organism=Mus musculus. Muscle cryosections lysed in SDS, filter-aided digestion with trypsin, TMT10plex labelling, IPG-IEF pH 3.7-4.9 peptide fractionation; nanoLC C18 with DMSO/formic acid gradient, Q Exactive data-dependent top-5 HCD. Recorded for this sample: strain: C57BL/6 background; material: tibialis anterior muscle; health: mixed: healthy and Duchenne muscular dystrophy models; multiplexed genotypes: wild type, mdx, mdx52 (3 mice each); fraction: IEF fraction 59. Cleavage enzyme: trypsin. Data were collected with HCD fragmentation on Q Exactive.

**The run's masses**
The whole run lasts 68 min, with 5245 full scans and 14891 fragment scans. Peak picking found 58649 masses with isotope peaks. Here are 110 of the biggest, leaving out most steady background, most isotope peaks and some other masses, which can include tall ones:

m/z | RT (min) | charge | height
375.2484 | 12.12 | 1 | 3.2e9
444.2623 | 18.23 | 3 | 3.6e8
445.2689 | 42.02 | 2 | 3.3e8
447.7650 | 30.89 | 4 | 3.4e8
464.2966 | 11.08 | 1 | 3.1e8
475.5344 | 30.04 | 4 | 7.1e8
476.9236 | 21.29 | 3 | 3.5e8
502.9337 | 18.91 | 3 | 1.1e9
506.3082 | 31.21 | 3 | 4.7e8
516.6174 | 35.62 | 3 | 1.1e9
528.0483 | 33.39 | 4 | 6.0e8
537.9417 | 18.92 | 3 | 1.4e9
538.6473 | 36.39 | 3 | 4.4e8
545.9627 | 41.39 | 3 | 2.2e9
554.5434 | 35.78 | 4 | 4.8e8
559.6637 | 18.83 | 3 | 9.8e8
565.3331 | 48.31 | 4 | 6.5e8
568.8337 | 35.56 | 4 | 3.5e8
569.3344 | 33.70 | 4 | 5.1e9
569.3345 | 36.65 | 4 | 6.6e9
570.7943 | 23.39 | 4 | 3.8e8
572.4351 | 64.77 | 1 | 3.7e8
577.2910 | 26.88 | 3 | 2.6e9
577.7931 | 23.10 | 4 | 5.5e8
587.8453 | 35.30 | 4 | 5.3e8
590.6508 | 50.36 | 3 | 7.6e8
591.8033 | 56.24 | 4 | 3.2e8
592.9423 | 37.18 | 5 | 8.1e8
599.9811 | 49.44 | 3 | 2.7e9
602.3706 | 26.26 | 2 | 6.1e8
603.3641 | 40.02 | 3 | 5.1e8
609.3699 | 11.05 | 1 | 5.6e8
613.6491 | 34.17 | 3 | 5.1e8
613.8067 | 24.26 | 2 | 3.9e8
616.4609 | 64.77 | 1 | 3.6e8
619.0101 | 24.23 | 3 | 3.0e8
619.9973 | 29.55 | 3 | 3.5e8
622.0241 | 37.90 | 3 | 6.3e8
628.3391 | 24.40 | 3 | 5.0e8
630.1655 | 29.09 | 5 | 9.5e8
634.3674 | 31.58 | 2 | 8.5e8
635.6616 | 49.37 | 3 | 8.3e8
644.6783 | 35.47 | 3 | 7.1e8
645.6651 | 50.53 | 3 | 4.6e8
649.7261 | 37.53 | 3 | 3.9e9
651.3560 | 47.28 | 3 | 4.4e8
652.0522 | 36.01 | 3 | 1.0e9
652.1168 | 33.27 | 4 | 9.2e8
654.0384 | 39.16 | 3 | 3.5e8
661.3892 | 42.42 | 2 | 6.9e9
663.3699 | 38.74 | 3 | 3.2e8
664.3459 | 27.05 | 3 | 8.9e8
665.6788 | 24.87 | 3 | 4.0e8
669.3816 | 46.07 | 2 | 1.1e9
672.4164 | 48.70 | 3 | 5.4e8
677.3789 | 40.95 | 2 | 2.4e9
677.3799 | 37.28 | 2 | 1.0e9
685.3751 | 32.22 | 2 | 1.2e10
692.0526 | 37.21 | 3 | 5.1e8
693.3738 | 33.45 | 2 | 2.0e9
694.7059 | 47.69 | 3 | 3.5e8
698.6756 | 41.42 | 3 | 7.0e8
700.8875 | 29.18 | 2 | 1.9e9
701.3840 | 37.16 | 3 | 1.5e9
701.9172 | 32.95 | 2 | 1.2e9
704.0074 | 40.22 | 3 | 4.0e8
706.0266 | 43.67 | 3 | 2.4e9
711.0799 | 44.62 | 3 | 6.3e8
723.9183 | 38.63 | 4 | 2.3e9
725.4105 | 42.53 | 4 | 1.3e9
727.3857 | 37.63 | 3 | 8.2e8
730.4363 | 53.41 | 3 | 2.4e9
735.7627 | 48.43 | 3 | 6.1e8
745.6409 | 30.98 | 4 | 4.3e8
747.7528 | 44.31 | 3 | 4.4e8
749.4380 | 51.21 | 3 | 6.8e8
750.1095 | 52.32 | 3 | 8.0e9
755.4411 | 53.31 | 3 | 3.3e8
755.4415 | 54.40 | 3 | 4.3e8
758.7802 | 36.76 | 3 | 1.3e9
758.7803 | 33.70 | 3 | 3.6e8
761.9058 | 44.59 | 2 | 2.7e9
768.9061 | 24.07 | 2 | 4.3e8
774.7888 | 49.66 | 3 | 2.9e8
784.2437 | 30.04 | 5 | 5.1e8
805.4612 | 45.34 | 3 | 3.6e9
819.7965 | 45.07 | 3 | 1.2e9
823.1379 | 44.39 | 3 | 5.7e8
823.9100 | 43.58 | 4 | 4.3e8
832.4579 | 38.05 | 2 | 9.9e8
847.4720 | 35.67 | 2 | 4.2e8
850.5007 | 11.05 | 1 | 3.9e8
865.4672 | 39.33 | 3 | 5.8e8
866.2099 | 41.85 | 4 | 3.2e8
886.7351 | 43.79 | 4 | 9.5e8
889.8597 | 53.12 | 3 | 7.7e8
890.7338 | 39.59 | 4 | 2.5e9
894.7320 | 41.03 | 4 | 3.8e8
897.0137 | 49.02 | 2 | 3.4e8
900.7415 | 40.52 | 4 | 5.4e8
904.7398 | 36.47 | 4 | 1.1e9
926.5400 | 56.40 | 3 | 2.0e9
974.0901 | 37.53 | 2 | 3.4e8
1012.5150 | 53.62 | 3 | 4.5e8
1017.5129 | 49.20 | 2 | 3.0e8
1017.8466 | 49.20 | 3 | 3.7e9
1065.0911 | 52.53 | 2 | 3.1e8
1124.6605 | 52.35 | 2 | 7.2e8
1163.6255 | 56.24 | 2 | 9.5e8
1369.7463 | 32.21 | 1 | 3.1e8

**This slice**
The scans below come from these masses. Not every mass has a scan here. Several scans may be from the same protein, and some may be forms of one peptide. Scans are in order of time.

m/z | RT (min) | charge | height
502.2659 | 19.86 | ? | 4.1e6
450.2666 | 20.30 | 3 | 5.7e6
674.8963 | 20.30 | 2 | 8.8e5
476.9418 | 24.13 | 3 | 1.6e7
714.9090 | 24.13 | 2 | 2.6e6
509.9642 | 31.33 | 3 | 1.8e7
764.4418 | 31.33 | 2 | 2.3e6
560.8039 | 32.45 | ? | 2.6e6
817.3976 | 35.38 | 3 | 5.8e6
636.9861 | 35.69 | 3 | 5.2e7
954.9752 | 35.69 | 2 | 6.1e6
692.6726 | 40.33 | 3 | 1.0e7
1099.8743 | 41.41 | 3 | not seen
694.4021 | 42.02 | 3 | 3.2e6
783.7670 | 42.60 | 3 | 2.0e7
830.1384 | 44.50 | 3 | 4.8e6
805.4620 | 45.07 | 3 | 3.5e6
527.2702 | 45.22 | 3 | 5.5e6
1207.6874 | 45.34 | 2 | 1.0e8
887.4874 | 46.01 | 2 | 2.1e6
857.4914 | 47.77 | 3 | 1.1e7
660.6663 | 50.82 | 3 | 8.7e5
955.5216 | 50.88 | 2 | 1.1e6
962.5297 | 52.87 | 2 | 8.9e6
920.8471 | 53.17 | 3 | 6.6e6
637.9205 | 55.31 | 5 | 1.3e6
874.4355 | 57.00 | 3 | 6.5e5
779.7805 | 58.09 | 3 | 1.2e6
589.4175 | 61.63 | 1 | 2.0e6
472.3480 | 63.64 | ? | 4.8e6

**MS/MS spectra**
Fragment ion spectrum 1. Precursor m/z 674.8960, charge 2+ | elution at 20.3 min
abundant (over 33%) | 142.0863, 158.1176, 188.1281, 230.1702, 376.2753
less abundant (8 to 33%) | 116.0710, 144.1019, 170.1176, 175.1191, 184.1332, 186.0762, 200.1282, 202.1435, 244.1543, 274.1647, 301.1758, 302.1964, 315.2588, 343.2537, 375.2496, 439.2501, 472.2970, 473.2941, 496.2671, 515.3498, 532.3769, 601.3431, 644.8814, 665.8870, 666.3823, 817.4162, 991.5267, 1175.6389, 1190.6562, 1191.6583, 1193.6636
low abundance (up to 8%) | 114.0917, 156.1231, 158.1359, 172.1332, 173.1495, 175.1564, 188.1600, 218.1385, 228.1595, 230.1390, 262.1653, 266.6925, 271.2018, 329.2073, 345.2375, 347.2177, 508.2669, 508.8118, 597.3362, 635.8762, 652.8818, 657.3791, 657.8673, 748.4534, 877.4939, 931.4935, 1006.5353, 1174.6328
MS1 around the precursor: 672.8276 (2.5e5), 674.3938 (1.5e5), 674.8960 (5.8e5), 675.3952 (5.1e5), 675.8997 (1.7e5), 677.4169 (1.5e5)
Peaks accounted for: y1 = 376.28; y2 = 532.38; y4 = 748.45; y5 = 877.49; y5^2 = 439.25; y6 = 1006.54; b1 = 343.25; b2 = 472.30; b3 = 601.34; b5 = 817.42; y2-17 = 515.35; a1 = 315.26; prec-18^2 = 665.89; prec-17^2 = 666.38; tag ion = 230.17
Candidate peptides:
#1 [+229.1629]-LEETDRK[+229.1629] - 0.95

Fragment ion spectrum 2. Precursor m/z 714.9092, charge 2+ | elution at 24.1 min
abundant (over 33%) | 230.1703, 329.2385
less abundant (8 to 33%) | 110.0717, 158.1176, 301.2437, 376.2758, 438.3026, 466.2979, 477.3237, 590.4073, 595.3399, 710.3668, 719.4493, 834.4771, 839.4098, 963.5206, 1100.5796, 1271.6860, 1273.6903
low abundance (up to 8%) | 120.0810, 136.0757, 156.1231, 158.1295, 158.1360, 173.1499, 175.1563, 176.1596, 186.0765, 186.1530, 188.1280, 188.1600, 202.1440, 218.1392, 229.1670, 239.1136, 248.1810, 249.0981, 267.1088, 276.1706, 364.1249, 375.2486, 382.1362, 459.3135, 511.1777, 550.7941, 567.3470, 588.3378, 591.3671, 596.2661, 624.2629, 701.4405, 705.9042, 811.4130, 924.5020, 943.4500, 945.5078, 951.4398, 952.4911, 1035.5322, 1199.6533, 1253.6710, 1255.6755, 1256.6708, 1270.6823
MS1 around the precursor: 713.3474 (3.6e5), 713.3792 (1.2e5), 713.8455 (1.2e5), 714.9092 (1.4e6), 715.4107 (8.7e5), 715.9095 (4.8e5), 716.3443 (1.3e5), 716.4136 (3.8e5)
Peaks accounted for: y1 = 376.28; y2 = 477.32; y3 = 590.41; y4 = 719.45; y5 = 834.48; y6 = 963.52; y7 = 1100.58; y7^2 = 550.79; b1 = 329.24; b2 = 466.30; b3 = 595.34; b4 = 710.37; b5 = 839.41; b6 = 952.49; y2-18 = 459.31; y4-18 = 701.44; y6-18 = 945.51; b7-18 = 1035.53; a1 = 301.24; a2 = 438.30; a3 = 567.35; a5 = 811.41; a6 = 924.50; prec-18^2 = 705.90; HE-28 internal = 239.11; HE-18 internal = 249.10; HE internal = 267.11; HEN[+0.9840]-18 internal = 364.12; HEN[+0.9840] internal = 382.14; HEN[+0.9840]E internal = 511.18; imm(H) = 110.07; tag ion = 230.17
Candidate peptides:
#1 [+229.1629]-VHEN[+0.9840]EITK[+229.1629] - 0.99

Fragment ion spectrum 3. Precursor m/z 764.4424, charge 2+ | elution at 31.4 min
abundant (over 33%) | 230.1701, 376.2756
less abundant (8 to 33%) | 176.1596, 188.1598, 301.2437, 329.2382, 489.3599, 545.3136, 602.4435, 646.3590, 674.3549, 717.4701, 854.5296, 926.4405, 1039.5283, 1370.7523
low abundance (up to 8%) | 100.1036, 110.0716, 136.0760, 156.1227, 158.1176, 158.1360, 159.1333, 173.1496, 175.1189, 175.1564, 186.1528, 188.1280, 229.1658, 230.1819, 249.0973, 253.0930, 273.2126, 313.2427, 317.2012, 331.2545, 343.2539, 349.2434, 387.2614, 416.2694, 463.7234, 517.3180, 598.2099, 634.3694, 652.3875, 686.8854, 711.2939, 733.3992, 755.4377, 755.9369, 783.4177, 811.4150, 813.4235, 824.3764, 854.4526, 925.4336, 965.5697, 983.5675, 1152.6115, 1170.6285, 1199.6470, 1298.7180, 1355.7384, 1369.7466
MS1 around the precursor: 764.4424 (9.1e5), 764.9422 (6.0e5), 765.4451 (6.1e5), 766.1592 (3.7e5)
Peaks accounted for: y1 = 376.28; y2 = 489.36; y3 = 602.44; y4 = 717.47; y5 = 854.53; y6 = 983.57; y8 = 1199.65; b1 = 329.24; b2 = 416.27; b3 = 545.31; b4 = 674.35; b5 = 811.42; b6 = 926.44; b6^2 = 463.72; b7 = 1039.53; b8 = 1152.61; y6-18 = 965.57; a1 = 301.24; a3 = 517.32; a4 = 646.36; a5 = 783.42; prec-18^2 = 755.44; HD internal = 253.09; imm(H) = 110.07; tag ion = 230.17
Candidate peptides:
#1 [+229.1629]-VSEEHDILK[+229.1629] - 0.99

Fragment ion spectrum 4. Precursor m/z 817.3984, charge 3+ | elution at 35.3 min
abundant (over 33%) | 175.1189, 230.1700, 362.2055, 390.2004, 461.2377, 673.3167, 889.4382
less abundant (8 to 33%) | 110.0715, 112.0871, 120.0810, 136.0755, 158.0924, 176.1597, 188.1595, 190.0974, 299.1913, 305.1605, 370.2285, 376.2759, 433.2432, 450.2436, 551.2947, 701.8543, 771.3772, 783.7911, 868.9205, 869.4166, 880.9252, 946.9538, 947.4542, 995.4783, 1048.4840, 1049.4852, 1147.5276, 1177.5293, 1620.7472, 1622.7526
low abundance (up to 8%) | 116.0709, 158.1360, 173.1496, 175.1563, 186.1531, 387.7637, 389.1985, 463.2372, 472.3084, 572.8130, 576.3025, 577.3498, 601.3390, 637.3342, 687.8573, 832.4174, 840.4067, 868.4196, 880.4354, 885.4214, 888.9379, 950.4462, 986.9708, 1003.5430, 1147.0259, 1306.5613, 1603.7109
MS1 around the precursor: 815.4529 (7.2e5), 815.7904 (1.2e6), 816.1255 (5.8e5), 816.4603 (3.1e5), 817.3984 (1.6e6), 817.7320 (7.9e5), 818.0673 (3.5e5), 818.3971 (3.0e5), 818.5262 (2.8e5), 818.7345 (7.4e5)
Peaks accounted for: y1 = 175.12; y4 = 450.24; y5 = 551.29; y7 = 771.38; y8 = 885.42; y9 = 1048.48; y10 = 1177.53; y11 = 1306.56; y12^2 = 832.42; y13^2 = 889.44; y14^2 = 946.95; y15^2 = 995.48; b1 = 390.20; b2 = 461.24; b4 = 673.32; b6^2 = 572.81; b7^2 = 637.33; b8^2 = 701.85; b10^2 = 840.41; b11^2 = 868.92; b12^2 = 950.45; y1-17 = 158.09; y2-17 = 305.16; y13-18^2 = 880.44; y13-17^2 = 880.93; y15-17^2 = 986.97; a1 = 362.21; a2 = 433.24; NK[+229.1629] internal = 472.31; imm(R-17) = 112.09; imm(F) = 120.08; imm(Y) = 136.08; tag ion = 230.17; b11^2 isotope = 869.42; y14^2 isotope = 947.45; y9 isotope = 1049.49
Candidate peptides:
#1 [+229.1629]-C[+57.0215]APN[+0.9840]NK[+229.1629]EEYNGYTGAFR - 0.99

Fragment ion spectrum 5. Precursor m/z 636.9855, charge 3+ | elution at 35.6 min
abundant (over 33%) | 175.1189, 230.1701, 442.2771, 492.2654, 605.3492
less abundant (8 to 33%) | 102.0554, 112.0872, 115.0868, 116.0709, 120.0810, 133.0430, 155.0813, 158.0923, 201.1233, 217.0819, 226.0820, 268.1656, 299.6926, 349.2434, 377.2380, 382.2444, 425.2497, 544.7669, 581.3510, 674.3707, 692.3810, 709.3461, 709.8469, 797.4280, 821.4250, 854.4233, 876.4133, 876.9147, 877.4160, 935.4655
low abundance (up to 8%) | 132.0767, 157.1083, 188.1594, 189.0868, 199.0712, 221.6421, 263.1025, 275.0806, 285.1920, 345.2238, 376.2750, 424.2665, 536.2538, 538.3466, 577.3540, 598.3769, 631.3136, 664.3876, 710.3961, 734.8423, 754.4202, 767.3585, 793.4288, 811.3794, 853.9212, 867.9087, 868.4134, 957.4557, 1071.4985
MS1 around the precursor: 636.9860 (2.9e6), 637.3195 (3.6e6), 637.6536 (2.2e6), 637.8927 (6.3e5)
Peaks accounted for: y1 = 175.12; y3 = 345.22; y4 = 442.28; y4^2 = 221.64; y5 = 598.38; y5^2 = 299.69; y9^2 = 544.77; y12^2 = 709.35; b1 = 377.24; b2 = 492.27; b3 = 605.35; b4 = 692.38; b5 = 821.43; b6 = 935.47; b12^2 = 811.38; y1-18 = 157.11; y1-17 = 158.09; y4-18 = 424.27; y4-17 = 425.25; y5-17 = 581.35; y6-17 = 710.40; y7-17 = 797.43; y8-17 = 957.46; y9-17 = 1071.50; y9-17^2 = 536.25; b4-18 = 674.37; a1 = 349.24; a3 = 577.35; a4 = 664.39; a5 = 793.43; prec-17^3 = 631.31; PG internal = 155.08; SE-28 internal = 189.09; SE-18 internal = 199.07; LS internal = 201.12; SE internal = 217.08; PGL internal = 268.17; NC[+57.0215] internal = 275.08; imm(E) = 102.06; imm(R-17) = 112.09; imm(F) = 120.08; imm(C(cam)) = 133.04; tag ion = 230.17; y12^2 isotope = 709.85
Candidate peptides:
#1 [+229.1629]-FDLSENC[+57.0215]SERPGLR - 0.99

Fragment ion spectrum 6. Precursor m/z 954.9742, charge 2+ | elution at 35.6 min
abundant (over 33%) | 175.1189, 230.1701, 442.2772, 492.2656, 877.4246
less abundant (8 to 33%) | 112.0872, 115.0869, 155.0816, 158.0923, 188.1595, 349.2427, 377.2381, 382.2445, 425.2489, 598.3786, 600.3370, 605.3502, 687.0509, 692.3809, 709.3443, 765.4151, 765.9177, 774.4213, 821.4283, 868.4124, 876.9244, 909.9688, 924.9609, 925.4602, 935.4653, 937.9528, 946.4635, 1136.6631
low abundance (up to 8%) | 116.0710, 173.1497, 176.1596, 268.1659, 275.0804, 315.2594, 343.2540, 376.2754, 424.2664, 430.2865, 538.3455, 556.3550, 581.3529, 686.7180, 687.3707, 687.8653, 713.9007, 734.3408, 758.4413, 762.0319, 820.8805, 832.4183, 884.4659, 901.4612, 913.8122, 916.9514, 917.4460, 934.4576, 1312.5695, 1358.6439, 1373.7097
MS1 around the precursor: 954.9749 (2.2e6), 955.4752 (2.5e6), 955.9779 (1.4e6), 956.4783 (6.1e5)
The same neutral mass as scan 5, at another charge and at about the same time. Recurring here: that scan's b3, b4, b5, b6, y1, y4, y5 and y12^2.
Peaks accounted for: y1 = 175.12; y4 = 442.28; y5 = 598.38; y12^2 = 709.34; b1 = 377.24; b2 = 492.27; b3 = 605.35; b4 = 692.38; b5 = 821.43; b6 = 935.47; b10^2 = 734.34; y1-17 = 158.09; y4-18 = 424.27; y4-17 = 425.25; y5-17 = 581.35; a1 = 349.24; prec-17^2 = 946.46; PG internal = 155.08; PGL internal = 268.17; NC[+57.0215] internal = 275.08; imm(R-17) = 112.09; tag ion = 230.17
Candidate peptides:
#1 [+229.1629]-FDLSENC[+57.0215]SERPGLR - 0.99

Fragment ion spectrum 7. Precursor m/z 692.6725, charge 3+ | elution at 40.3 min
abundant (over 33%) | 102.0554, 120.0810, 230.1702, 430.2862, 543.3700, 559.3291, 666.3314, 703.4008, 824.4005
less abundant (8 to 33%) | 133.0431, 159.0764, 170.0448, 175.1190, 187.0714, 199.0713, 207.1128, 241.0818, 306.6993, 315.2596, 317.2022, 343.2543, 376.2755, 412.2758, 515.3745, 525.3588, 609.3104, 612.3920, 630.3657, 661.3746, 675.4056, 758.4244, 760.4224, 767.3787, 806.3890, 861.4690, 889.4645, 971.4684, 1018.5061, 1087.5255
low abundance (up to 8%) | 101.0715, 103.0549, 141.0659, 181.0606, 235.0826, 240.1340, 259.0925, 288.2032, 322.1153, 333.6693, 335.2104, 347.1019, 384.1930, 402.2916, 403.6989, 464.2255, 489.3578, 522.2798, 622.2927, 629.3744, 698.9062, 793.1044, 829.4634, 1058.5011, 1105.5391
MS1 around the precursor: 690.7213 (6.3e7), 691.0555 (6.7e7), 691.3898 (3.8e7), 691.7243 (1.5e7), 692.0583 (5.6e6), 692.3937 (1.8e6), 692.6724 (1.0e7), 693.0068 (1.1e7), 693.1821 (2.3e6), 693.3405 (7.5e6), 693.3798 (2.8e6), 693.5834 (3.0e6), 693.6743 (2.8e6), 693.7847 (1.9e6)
Peaks accounted for: y1 = 175.12; y2 = 288.20; y4 = 522.28; y5 = 609.31; y6 = 666.33; y6^2 = 333.67; y7 = 767.38; y7^2 = 384.19; y8 = 824.40; y9 = 971.47; y10 = 1058.50; b1 = 343.25; b2 = 430.29; b3 = 543.37; b4 = 703.40; b5 = 760.42; b6 = 889.46; b7 = 1018.51; b8 = 1105.54; y8-18 = 806.39; y8-18^2 = 403.70; b2-18 = 412.28; b3-18 = 525.36; b8-18 = 1087.53; a1 = 315.26; a2 = 402.29; a3 = 515.37; a4 = 675.41; a6 = 861.47; GT-18 internal = 141.07; GT internal = 159.08; GE internal = 187.07; D[-18.0106]H internal = 235.08; EE-18 internal = 241.08; EE internal = 259.09; SD[-18.0106]H internal = 322.12; C[+57.0215]GE internal = 347.10; imm(E) = 102.06; imm(F) = 120.08; imm(C(cam)) = 133.04; tag ion = 230.17
Candidate peptides:
#1 [+229.1629]-LSLC[+57.0215]GEESFGTGSD[-18.0106]HIR - 0.85

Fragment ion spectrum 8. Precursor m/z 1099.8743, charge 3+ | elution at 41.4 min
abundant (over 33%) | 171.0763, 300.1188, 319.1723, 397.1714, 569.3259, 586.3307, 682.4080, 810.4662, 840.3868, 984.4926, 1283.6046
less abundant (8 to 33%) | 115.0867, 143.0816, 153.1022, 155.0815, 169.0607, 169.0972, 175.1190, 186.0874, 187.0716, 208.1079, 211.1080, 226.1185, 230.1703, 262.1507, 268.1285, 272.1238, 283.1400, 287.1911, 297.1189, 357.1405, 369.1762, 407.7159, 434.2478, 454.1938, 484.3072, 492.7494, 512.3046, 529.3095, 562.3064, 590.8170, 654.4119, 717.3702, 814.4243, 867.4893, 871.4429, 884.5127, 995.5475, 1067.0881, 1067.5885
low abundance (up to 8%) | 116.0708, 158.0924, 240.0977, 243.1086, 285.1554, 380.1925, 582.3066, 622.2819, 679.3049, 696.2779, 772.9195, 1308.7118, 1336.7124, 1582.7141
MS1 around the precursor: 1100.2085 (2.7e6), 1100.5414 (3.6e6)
Peaks accounted for: y1 = 175.12; y2 = 262.15; y3 = 319.17; y5 = 529.31; y6 = 586.33; y7 = 717.37; y8 = 814.42; y8^2 = 407.72; y9 = 871.44; y10 = 984.49; y10^2 = 492.75; y13 = 1283.60; y16 = 1582.71; y17^2 = 840.39; b1 = 287.19; b3 = 512.30; b4 = 569.33; b5 = 682.41; b6 = 810.47; b7 = 867.49; b8 = 995.55; b12 = 1336.71; y1-17 = 158.09; y6-17^2 = 285.16; a3 = 484.31; a5 = 654.41; P[+15.9949]G-28 internal = 143.08; GP internal = 155.08; GE-18 internal = 169.06; PA internal = 169.10; P[+15.9949]G internal = 171.08; QG internal = 186.09; GE internal = 187.07; PP[+15.9949] internal = 211.11; PQ internal = 226.12; QGG internal = 243.11; GPP[+15.9949] internal = 268.13; PQG internal = 283.14; P[+15.9949]GE internal = 300.12; GEP[+15.9949]G internal = 357.14; PP[+15.9949]GE internal = 397.17; tag ion = 230.17
Candidate peptides:
#1 [+229.1629]-GPQGLQGQQGGVGPAGPP[+15.9949]GEP[+15.9949]GEP[+15.9949]GPMGPIGSR - 0.70

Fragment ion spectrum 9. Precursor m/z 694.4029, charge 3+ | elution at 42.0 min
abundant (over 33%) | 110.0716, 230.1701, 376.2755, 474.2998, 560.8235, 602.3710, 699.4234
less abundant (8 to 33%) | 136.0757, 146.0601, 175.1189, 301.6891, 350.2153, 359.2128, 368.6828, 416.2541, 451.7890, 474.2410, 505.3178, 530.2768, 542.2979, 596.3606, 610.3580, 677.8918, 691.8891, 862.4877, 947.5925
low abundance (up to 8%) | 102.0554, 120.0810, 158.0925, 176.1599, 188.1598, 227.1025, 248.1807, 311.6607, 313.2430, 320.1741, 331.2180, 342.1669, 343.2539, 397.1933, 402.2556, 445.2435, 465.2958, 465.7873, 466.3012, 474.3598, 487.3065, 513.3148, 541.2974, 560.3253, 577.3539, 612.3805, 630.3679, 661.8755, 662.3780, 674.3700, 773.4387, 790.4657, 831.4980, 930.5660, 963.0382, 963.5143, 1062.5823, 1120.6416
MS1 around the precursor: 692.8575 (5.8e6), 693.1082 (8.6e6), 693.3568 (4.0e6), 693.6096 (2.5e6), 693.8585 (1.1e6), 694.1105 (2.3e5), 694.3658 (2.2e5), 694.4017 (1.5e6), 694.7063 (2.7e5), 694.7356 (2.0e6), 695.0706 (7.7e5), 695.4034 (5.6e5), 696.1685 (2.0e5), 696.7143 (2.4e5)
Peaks accounted for: y1 = 376.28; y2 = 505.32; y3 = 602.37; y3^2 = 301.69; y4 = 699.42; y4^2 = 350.22; y5 = 862.49; b1 = 359.21; b2 = 474.24; b3 = 831.50; b3^2 = 416.25; b4 = 930.57; b4^2 = 465.79; b5 = 1120.64; b5^2 = 560.82; b6^2 = 610.36; b7^2 = 691.89; y2-18 = 487.31; a1 = 331.22; PE internal = 227.10; imm(E) = 102.06; imm(Y) = 136.08; tag ion = 230.17
Candidate peptides:
#1 [+229.1629]-EDK[+229.1629]VW[+3.9949]VYPPEK[+229.1629] - 0.90

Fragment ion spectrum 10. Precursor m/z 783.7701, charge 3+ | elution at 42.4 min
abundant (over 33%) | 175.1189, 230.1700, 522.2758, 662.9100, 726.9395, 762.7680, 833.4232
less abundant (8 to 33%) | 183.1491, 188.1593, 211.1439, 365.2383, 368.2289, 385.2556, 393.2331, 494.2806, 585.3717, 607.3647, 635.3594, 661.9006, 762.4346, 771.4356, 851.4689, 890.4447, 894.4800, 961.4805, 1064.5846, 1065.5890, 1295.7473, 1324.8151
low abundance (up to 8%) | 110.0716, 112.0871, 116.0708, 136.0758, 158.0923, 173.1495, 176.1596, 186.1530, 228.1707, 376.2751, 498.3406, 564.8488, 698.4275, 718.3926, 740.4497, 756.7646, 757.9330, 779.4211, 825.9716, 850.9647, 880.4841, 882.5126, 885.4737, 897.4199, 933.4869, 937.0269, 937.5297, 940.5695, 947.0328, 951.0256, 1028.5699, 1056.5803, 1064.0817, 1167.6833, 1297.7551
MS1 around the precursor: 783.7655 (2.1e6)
Peaks accounted for: y1 = 175.12; y3 = 385.26; y4 = 498.34; y5 = 585.37; y7 = 771.44; y8^2 = 564.85; y10 = 1324.82; y10^2 = 662.91; y11^2 = 698.43; y12^2 = 726.94; b1 = 393.23; b2 = 522.28; b3 = 635.36; b5 = 897.42; y1-17 = 158.09; y3-17 = 368.23; b4-64 = 718.39; b5-64 = 833.42; b6-64 = 890.44; b7-64 = 961.48; a1 = 365.24; a2 = 494.28; a3 = 607.36; prec-64^3 = 762.43; IP-28 internal = 183.15; IP internal = 211.14; PVK[+229.1629]GE internal = 740.45; imm(R-17) = 112.09; imm(Y) = 136.08; tag ion = 230.17; prec-64^3 isotope = 762.77
Candidate peptides:
#1 [+229.1629]-YEIM[+15.9949]DGAPVK[+229.1629]GESIPIR - 0.99

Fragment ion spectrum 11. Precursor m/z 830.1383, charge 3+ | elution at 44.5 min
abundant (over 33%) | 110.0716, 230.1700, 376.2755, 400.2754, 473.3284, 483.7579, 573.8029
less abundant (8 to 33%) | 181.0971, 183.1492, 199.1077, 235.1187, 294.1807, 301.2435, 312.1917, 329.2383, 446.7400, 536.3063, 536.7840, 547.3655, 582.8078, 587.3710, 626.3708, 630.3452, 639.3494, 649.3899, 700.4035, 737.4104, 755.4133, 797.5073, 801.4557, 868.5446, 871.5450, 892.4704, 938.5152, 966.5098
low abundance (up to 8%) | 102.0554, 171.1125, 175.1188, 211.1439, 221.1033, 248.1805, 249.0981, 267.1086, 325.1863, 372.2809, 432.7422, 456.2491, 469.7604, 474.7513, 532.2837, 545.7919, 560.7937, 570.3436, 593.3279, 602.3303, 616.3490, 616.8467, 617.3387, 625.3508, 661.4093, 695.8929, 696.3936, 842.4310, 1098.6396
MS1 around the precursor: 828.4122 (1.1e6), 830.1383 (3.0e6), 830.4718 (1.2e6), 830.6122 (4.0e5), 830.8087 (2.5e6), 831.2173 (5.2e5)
Peaks accounted for: y1 = 376.28; y2 = 473.33; y3 = 587.37; y5 = 797.51; y6 = 868.54; y8 = 1098.64; b1 = 329.24; b2 = 400.28; y3-17 = 570.34; a1 = 301.24; a2 = 372.28; PL-28 internal = 183.15; PL internal = 211.14; HP internal = 235.12; PLN internal = 325.19; imm(E) = 102.06; imm(H) = 110.07; tag ion = 230.17
Candidate peptides:
#1 [+229.1629]-VAPE[+14.0157]E[+14.0157]HPM[+15.9949]LLTEAPLNPK[+229.1629] - 0.35

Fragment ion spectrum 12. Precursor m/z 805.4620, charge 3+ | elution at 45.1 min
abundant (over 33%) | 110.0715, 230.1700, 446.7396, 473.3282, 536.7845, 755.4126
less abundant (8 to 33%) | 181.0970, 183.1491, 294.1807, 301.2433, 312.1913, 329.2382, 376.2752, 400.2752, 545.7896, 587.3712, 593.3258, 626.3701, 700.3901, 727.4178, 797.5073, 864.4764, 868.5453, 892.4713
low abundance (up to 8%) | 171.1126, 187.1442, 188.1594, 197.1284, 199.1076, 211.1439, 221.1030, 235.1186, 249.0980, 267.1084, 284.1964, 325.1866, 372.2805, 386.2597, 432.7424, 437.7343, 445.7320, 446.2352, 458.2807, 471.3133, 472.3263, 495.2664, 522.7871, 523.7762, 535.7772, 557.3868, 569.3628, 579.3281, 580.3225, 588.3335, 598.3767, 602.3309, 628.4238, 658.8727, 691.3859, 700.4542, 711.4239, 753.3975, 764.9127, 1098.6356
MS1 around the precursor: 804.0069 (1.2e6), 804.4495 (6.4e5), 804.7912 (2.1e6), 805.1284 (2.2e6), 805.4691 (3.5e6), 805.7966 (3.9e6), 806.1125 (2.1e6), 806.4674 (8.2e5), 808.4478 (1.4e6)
Peaks accounted for: y1 = 376.28; y2 = 473.33; y3 = 587.37; y4 = 700.45; y5 = 797.51; y6 = 868.55; y8 = 1098.64; b1 = 329.24; b2 = 400.28; b4 = 626.37; b5 = 755.41; b6 = 892.47; b6^2 = 446.74; b7^2 = 495.27; b8^2 = 545.79; b9^2 = 602.33; b10^2 = 658.87; y3-18 = 569.36; b6-18^2 = 437.73; b8-18^2 = 536.78; b9-18^2 = 593.33; b11-18^2 = 700.39; b12-18^2 = 764.91; a1 = 301.24; a2 = 372.28; a4 = 598.38; a5 = 727.42; a6 = 864.48; PT-28 internal = 171.11; PT-18 internal = 181.10; PL-28 internal = 183.15; PT internal = 199.11; PL internal = 211.14; HP internal = 235.12; EH-18 internal = 249.10; EH internal = 267.11; PTL-18 internal = 294.18; PTL internal = 312.19; PLN internal = 325.19; imm(H) = 110.07; tag ion = 230.17
Candidate peptides:
#1 [+229.1629]-VAPEEHPTLLTEAPLNPK[+229.1629] - 0.99

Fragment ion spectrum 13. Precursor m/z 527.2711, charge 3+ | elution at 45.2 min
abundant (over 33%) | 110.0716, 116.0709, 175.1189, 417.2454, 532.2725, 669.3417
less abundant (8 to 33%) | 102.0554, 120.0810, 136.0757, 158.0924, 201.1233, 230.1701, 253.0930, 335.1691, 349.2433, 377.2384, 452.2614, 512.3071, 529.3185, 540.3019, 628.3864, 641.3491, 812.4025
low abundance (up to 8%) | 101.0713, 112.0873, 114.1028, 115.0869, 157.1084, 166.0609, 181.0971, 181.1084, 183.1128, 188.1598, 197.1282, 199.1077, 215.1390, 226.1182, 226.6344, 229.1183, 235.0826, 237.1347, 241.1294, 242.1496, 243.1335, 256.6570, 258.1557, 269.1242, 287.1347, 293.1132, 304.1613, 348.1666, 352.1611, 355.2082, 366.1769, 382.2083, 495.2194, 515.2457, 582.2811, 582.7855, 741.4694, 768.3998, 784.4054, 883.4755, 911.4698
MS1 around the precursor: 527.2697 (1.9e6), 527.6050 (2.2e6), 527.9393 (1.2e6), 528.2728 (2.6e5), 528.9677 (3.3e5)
Peaks accounted for: y1 = 175.12; y2 = 304.16; y3 = 417.25; y4 = 532.27; y5^2 = 335.17; y6 = 768.40; b1 = 377.24; b2 = 540.30; b4 = 812.40; b5 = 911.47; b7^2 = 582.28; y1-18 = 157.11; y1-17 = 158.09; y2-17 = 287.13; y4-17 = 515.25; a1 = 349.24; a2 = 512.31; a4 = 784.41; a5 = 883.48; EV-28 internal = 201.12; LE-28 internal = 215.14; EV internal = 229.12; VH internal = 237.13; LE internal = 243.13; HD internal = 253.09; EVH-18 internal = 348.17; VHD internal = 352.16; EVH internal = 366.18; HDLE internal = 495.22; imm(E) = 102.06; imm(H) = 110.07; imm(R-17) = 112.09; imm(F) = 120.08; imm(Y) = 136.08; tag ion = 230.17; b7^2 isotope = 582.79
Candidate peptides:
#1 [+229.1629]-FYE[+14.0157]EVHDLER - 0.65
#2 [+229.1629]-FYEE[+14.0157]VHDLER - 0.25
Too few site-determining ions to place the modification firmly.

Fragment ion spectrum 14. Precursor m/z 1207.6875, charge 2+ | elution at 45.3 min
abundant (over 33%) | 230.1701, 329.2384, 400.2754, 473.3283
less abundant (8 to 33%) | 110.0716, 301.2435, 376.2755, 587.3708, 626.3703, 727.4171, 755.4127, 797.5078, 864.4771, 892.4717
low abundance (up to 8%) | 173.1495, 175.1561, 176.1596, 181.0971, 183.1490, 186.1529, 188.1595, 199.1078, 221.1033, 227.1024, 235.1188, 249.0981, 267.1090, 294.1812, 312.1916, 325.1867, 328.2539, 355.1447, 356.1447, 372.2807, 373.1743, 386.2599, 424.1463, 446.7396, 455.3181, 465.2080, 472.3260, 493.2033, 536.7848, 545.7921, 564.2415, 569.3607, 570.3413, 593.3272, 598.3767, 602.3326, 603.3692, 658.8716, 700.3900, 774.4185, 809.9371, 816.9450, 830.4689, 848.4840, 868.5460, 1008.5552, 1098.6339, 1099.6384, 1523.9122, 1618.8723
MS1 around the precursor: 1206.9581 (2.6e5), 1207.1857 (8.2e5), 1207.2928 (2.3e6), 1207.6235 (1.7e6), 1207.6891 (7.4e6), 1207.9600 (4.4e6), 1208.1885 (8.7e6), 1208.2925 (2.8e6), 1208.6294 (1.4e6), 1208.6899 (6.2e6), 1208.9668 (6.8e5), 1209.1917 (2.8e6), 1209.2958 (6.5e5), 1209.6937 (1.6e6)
Same neutral mass as scan 12, in a different charge state and at about the same time. Recurring here: scan 12's b9^2, b10^2, y1, y2, y3, y5, y6 and y8.
Peaks accounted for: y1 = 376.28; y2 = 473.33; y3 = 587.37; y5 = 797.51; y6 = 868.55; y8 = 1098.63; b1 = 329.24; b2 = 400.28; b4 = 626.37; b5 = 755.41; b6 = 892.47; b9^2 = 602.33; b10^2 = 658.87; y2-18 = 455.32; y3-18 = 569.36; y3-17 = 570.34; b9-18^2 = 593.33; b11-18^2 = 700.39; a1 = 301.24; a2 = 372.28; a4 = 598.38; a5 = 727.42; a6 = 864.48; PT-18 internal = 181.10; PT internal = 199.11; PE internal = 227.10; HP internal = 235.12; EH-18 internal = 249.10; EH internal = 267.11; PTL-18 internal = 294.18; PTL internal = 312.19; PLN internal = 325.19; PEE internal = 356.14; EHPT internal = 465.21; PEEH internal = 493.20; imm(H) = 110.07; tag ion = 230.17; y8 isotope = 1099.64
Candidate peptides:
#1 [+229.1629]-VAPEEHPTLLTEAPLNPK[+229.1629] - 0.99

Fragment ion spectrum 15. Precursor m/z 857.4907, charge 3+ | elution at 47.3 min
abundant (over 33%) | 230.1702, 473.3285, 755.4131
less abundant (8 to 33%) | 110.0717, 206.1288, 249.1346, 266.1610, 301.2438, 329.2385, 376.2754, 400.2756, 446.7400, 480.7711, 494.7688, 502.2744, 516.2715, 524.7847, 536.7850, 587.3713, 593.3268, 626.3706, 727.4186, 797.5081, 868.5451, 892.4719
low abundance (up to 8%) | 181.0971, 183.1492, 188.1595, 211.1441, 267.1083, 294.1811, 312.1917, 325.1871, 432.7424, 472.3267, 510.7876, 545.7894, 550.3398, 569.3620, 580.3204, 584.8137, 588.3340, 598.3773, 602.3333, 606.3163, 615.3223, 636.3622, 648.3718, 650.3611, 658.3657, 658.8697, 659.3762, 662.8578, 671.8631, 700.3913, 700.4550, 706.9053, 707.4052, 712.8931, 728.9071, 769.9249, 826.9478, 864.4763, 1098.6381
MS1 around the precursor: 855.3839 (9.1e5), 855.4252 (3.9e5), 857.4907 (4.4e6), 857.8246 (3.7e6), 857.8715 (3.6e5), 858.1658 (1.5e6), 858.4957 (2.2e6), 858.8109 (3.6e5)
Relative to scan 12, this peptide measures about 156.09 Da heavier. Recurring here: scan 12's y1, y2, y3, y4, y5, y6 and y8. Moved by the same mass, divided by the ion's charge: that scan's b6^2 to 524.78 (b7^2 here).
Peaks accounted for: y1 = 376.28; y2 = 473.33; y3 = 587.37; y4 = 700.46; y5 = 797.51; y6 = 868.55; y8 = 1098.64; b7^2 = 524.78; y3-18 = 569.36; b7-17^2 = 516.27; b9-17^2 = 615.32; b10-17^2 = 671.86; PTL-18 internal = 294.18; PTL internal = 312.19; PLN internal = 325.19; imm(H) = 110.07; tag ion = 230.17
Candidate peptides:
#1 [+229.1629]-RVAPEEHPTLLTEAPLNPK[+229.1629] - 0.90

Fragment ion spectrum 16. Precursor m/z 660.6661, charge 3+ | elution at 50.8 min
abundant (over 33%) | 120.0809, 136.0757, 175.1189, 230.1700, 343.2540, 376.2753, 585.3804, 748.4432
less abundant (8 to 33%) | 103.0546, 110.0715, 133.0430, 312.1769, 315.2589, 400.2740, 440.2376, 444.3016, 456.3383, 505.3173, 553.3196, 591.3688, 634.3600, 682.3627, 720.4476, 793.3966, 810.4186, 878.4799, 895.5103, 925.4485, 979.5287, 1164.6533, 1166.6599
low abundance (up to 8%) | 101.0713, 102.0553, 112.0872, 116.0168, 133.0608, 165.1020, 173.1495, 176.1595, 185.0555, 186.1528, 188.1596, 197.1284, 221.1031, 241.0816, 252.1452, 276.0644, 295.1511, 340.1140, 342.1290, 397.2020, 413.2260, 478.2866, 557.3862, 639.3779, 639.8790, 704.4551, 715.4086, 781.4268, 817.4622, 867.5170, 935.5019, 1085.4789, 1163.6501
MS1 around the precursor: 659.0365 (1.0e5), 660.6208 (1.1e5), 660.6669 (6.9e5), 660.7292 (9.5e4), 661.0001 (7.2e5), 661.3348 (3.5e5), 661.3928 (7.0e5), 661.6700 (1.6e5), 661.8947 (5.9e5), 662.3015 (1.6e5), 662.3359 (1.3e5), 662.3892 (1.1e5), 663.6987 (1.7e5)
Peaks accounted for: y1 = 175.12; y2 = 312.18; y3 = 440.24; y4 = 553.32; y5 = 682.36; y6 = 810.42; y7 = 925.45; y8 = 1085.48; b1 = 343.25; b2 = 456.34; b3 = 585.38; b4 = 748.44; b5 = 895.51; y2-17 = 295.15; y6-17 = 793.40; y6-17^2 = 397.20; a1 = 315.26; a3 = 557.39; a4 = 720.45; a5 = 867.52; C[+57.0215]D internal = 276.06; imm(Q) = 101.07; imm(E) = 102.06; imm(H) = 110.07; imm(R-17) = 112.09; imm(F) = 120.08; imm(C(cam)) = 133.04; imm(Y) = 136.08; tag ion = 230.17
Candidate peptides:
#1 [+229.1629]-LLEYFC[+57.0215]DQELQHR - 0.99

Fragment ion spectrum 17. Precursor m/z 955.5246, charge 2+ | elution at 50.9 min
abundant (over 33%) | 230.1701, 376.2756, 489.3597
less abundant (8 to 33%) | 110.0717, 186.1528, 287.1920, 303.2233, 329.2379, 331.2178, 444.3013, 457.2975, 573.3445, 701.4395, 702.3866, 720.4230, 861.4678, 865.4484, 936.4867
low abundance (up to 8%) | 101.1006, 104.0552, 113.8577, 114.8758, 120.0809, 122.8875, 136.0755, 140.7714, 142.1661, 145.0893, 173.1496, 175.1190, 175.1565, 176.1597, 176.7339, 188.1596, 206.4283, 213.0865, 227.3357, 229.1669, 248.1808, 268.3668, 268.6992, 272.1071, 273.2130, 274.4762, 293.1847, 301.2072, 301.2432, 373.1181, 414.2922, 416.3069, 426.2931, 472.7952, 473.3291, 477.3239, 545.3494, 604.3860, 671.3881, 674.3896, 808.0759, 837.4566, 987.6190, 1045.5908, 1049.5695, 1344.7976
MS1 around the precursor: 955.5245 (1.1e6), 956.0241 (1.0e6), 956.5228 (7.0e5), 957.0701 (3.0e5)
Peaks accounted for: y1 = 376.28; y2 = 489.36; y3 = 604.39; y4 = 701.44; y5 = 861.47; y7 = 1045.59; b1 = 331.22; b2 = 444.30; b3 = 573.34; b4 = 702.39; b5 = 865.45; b6 = 936.49; b7 = 1049.57; b2-18 = 426.29; a1 = 303.22; a2 = 416.31; a3 = 545.35; a4 = 674.39; a5 = 837.46; PD internal = 213.09; C[+57.0215]PD internal = 373.12; imm(Y) = 136.08; tag ion = 230.17
Candidate peptides:
#1 [+229.1629]-TIEEYAIC[+57.0215]PDLK[+229.1629] - 0.99

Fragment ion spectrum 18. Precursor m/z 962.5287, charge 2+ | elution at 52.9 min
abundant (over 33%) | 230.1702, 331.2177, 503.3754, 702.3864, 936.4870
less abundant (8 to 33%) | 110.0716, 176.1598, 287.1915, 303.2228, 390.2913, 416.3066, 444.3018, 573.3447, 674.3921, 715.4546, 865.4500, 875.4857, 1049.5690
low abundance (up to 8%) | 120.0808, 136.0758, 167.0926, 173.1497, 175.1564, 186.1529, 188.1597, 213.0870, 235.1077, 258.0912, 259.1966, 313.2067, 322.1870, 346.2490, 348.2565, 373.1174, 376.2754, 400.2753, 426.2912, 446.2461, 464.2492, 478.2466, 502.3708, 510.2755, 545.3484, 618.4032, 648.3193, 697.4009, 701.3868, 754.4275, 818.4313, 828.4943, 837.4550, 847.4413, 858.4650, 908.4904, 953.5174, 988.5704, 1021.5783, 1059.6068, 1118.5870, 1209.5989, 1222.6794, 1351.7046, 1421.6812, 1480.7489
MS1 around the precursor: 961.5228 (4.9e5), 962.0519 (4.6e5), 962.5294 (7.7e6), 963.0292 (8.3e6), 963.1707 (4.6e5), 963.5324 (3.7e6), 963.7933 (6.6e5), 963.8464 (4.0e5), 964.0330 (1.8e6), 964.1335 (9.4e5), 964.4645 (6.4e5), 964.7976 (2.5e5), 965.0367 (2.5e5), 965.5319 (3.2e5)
Peaks accounted for: no ion series assigned
Candidate peptides: none found

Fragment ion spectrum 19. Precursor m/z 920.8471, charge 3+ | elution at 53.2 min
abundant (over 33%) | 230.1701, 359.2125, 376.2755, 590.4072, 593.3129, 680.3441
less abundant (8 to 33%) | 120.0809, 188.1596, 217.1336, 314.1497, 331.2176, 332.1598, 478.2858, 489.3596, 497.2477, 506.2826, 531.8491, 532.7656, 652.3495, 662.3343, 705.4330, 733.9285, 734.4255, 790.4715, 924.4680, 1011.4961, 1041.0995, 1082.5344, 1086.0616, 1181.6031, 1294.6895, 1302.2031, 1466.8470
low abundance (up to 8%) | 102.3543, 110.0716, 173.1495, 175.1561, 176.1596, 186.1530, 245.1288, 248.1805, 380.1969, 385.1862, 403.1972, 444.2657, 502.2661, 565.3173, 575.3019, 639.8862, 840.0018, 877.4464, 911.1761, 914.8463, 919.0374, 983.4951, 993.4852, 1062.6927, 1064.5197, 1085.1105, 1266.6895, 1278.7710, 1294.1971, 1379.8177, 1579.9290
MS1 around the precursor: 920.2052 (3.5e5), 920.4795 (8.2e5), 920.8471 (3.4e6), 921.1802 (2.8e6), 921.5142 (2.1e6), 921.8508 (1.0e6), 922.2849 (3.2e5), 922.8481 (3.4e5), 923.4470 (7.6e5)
Peaks accounted for: y1 = 376.28; y2 = 489.36; y3 = 590.41; y4 = 705.43; y5 = 1062.69; y5^2 = 531.85; y7 = 1278.77; y7^2 = 639.89; y8 = 1379.82; y9 = 1466.85; y9^2 = 733.93; y10 = 1579.93; y10^2 = 790.47; y11^2 = 840.00; y13^2 = 919.04; y15^2 = 1041.10; b1 = 359.21; b2 = 506.28; b3 = 593.31; b4 = 680.34; b6 = 924.47; b7 = 1011.50; b8 = 1082.53; b9 = 1181.60; b10 = 1294.69; b16^2 = 1086.06; b3-18 = 575.30; b4-18 = 662.33; b7-18 = 993.49; b8-18 = 1064.52; a1 = 331.22; a2 = 478.29; a3 = 565.32; a4 = 652.35; a10 = 1266.69; prec-18^3 = 914.85; PF-28 internal = 217.13; PF internal = 245.13; SPF-18 internal = 314.15; SPF internal = 332.16; PFSA internal = 403.20; PFSAV internal = 502.27; imm(F) = 120.08; tag ion = 230.17; y9^2 isotope = 734.43
Candidate peptides:
#1 [+229.1629]-EFSSPFSAVISTSEK[+229.1629]DTIK[+229.1629] - 0.99

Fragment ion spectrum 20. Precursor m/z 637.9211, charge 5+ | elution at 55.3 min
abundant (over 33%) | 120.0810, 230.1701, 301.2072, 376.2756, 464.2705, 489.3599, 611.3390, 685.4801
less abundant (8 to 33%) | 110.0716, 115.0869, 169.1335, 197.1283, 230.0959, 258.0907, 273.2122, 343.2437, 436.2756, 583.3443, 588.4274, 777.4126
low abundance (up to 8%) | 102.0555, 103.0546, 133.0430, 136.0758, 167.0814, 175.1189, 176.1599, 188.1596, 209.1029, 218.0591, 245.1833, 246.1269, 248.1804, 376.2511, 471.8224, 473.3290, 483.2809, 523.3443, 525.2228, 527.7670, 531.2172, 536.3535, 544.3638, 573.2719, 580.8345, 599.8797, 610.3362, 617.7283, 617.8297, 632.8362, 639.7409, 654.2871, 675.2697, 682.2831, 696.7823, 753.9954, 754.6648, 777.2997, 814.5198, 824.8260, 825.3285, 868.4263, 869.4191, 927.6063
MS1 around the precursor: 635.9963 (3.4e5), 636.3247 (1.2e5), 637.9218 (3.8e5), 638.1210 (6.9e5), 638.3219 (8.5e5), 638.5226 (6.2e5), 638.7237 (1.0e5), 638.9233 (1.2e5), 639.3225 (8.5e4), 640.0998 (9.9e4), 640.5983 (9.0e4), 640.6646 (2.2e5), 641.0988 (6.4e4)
Peaks accounted for: y1 = 376.28; y2 = 489.36; y2^2 = 245.18; y3 = 588.43; y4 = 685.48; y4^2 = 343.24; y5 = 814.52; y6 = 927.61; y9^2 = 632.84; b1 = 301.21; b2 = 464.27; b3 = 611.34; b5 = 868.43; a1 = 273.21; a2 = 436.28; a3 = 583.34; PV-28 internal = 169.13; PV internal = 197.13; HA internal = 209.10; GC[+57.0215] internal = 218.06; PC[+57.0215]-28 internal = 230.10; PC[+57.0215] internal = 258.09; imm(E) = 102.06; imm(H) = 110.07; imm(F) = 120.08; imm(C(cam)) = 133.04; imm(Y) = 136.08; tag ion = 230.17
Candidate peptides:
#1 [+229.1629]-AYFPC[+57.0215]IGC[+57.0215]VHAISTDSPDLEPVLK[+229.1629] + a calcium ion in place of two protons (+37.947 Da) (site open) - 0.40

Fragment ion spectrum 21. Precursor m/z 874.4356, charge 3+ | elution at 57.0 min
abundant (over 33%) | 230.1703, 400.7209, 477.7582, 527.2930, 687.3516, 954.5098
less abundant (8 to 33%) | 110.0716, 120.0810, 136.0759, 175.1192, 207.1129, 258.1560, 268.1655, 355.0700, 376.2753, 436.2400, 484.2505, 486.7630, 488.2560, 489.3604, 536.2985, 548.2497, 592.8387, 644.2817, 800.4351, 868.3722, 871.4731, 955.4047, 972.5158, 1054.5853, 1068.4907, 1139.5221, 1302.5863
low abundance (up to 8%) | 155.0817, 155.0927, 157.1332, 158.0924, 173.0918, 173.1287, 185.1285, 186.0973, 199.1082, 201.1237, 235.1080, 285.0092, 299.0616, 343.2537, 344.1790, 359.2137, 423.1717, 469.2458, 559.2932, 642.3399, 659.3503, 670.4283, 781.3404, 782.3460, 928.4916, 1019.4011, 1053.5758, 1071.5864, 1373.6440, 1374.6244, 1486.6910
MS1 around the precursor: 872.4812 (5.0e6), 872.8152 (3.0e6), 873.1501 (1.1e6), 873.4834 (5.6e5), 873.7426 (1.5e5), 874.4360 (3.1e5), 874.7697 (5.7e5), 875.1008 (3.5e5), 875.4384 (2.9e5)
Peaks accounted for: y1 = 175.12; y4 = 548.25; y6^2 = 423.17; y8 = 1019.40; b1 = 359.21; b2 = 488.26; b3 = 559.29; b4 = 687.35; b5 = 800.44; b6 = 871.47; b7 = 972.52; b8 = 1071.59; y1-17 = 158.09; y2-64 = 258.16; y4-64 = 484.25; y5-64 = 644.28; y6-64 = 781.34; y7-64 = 868.37; y8-64 = 955.40; y9-64 = 1068.49; y10-64 = 1139.52; y11-64 = 1302.59; b7-18 = 954.51; b8-18 = 1053.58; imm(H) = 110.07; imm(Y) = 136.08; tag ion = 230.17
Candidate peptides:
#1 [+229.1629]-EEAQLATVLAYALSSHC[+57.0215]PEM[+15.9949]R - 0.99

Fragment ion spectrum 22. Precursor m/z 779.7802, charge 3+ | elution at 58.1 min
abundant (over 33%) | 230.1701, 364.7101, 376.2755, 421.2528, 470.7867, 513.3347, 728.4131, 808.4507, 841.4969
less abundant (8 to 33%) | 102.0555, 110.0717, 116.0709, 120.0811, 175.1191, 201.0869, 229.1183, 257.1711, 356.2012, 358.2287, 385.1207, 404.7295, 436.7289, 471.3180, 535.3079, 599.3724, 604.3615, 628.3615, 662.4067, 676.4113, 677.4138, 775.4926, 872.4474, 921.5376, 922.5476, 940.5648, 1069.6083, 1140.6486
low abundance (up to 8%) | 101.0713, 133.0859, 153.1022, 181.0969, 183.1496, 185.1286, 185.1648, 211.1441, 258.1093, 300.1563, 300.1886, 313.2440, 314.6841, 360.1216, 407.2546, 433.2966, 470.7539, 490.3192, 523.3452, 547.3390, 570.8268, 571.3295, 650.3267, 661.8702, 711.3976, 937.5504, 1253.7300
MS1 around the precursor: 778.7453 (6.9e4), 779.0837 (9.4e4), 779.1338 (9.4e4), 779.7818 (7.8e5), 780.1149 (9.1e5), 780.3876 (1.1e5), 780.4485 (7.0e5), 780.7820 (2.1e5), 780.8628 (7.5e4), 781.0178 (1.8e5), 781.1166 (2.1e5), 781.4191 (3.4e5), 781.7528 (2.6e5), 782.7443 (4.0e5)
Peaks accounted for: y1 = 376.28; y2 = 513.33; y2^2 = 257.17; y3 = 628.36; y3^2 = 314.68; y5 = 872.45; y5^2 = 436.73; b1 = 358.23; b2 = 471.32; b3 = 599.37; b4 = 728.41; b5 = 841.50; b6 = 940.56; b7 = 1069.61; b8 = 1140.65; b9 = 1253.73; y4-64 = 711.40; y5-64 = 808.45; y5-64^2 = 404.73; y6-64 = 921.54; b6-18 = 922.55; LP-28 internal = 183.15; AI internal = 185.13; EA internal = 201.09; LP internal = 211.14; VE internal = 229.12; QE internal = 258.11; VEA internal = 300.16; PM[+15.9949]N[+0.9840] internal = 360.12; imm(Q) = 101.07; imm(E) = 102.06; imm(H) = 110.07; tag ion = 230.17
Candidate peptides:
#1 [+229.1629]-QIQELVEAIVLPM[+15.9949]N[+0.9840]HK[+229.1629] - 0.90
#2 [+229.1629]-QIQELVEAIVLP[+15.9949]MN[+0.9840]HK[+229.1629] - 0.10
Too few site-determining ions to place the modification firmly.

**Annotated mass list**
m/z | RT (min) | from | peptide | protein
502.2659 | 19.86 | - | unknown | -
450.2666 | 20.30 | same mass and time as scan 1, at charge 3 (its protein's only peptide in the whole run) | [+229.1629]-LEETDRK[+229.1629] | Qars1 (rests on one peptide)
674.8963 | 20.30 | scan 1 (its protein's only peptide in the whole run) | [+229.1629]-LEETDRK[+229.1629] | Qars1 (rests on one peptide)
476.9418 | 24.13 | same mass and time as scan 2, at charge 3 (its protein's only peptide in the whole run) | [+229.1629]-VHEN[+0.9840]EITK[+229.1629] | Dcn (rests on one peptide)
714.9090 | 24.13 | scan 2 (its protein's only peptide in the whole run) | [+229.1629]-VHEN[+0.9840]EITK[+229.1629] | Dcn (rests on one peptide)
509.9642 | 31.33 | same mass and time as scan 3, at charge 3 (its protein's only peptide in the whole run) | [+229.1629]-VSEEHDILK[+229.1629] | Hcls1 (rests on one peptide)
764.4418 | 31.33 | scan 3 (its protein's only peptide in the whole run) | [+229.1629]-VSEEHDILK[+229.1629] | Hcls1 (rests on one peptide)
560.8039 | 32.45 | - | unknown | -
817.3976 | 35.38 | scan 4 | [+229.1629]-C[+57.0215]APN[+0.9840]NK[+229.1629]EEYNGYTGAFR | Tf
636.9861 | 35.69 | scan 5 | [+229.1629]-FDLSENC[+57.0215]SERPGLR | Dctn1
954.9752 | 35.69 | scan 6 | [+229.1629]-FDLSENC[+57.0215]SERPGLR | Dctn1
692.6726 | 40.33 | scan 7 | [+229.1629]-LSLC[+57.0215]GEESFGTGSD[-18.0106]HIR | Pgm1
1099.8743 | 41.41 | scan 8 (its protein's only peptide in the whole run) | [+229.1629]-GPQGLQGQQGGVGPAGPP[+15.9949]GEP[+15.9949]GEP[+15.9949]GPMGPIGSR (uncertain) | Col5a2, if the peptide is right (rests on one peptide)
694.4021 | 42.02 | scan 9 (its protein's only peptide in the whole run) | [+229.1629]-EDK[+229.1629]VW[+3.9949]VYPPEK[+229.1629] | Hpx (rests on one peptide)
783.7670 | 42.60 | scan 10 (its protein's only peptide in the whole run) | [+229.1629]-YEIM[+15.9949]DGAPVK[+229.1629]GESIPIR | Vps26a (rests on one peptide)
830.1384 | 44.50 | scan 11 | [+229.1629]-VAPE[+14.0157]E[+14.0157]HPM[+15.9949]LLTEAPLNPK[+229.1629] (only a guess) | a variant or close relative of Acta1, if the peptide is right
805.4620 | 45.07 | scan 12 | [+229.1629]-VAPEEHPTLLTEAPLNPK[+229.1629] | Acta1 (or a close relative)
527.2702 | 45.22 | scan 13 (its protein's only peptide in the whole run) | [+229.1629]-FYE[+14.0157]EVHDLER (site uncertain) | Nap1l4 (or a close relative) (rests on one peptide)
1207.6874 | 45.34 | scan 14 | [+229.1629]-VAPEEHPTLLTEAPLNPK[+229.1629] | Acta1 (or a close relative)
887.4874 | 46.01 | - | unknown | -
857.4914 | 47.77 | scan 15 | [+229.1629]-RVAPEEHPTLLTEAPLNPK[+229.1629] | Acta1 (or a close relative)
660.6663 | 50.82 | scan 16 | [+229.1629]-LLEYFC[+57.0215]DQELQHR | Ryr1
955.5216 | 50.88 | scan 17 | [+229.1629]-TIEEYAIC[+57.0215]PDLK[+229.1629] | Pgm1
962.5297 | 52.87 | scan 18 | unknown | -
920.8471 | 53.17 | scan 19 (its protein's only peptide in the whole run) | [+229.1629]-EFSSPFSAVISTSEK[+229.1629]DTIK[+229.1629] | Inpp1 (rests on one peptide)
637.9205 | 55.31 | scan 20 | [+229.1629]-AYFPC[+57.0215]IGC[+57.0215]VHAISTDSPDLEPVLK[+229.1629] with a calcium ion in place of two protons (+37.947 Da); the site is not settled (only a guess) | Kng1, if the peptide is right
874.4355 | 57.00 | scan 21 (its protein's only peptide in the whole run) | [+229.1629]-EEAQLATVLAYALSSHC[+57.0215]PEM[+15.9949]R | B4gat1 (rests on one peptide)
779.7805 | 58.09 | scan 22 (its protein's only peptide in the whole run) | [+229.1629]-QIQELVEAIVLPM[+15.9949]N[+0.9840]HK[+229.1629] (site uncertain) | Psmc3 (rests on one peptide)
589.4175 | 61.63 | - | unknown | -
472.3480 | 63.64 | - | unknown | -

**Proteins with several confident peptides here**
- Scans 7 and 17: 2 peptides of Phosphoglucomutase-1 (Pgm1, Q9D0F9). These scans cover residues 153-164 and 371-387 of its 562 residues.
- Scans 12, 14 and 15: 2 peptides of Actin, alpha skeletal muscle (Acta1, P68134). These scans cover residues 97-115 of its 377 residues. Each could also come from a close relative. Scan 11 may belong here too.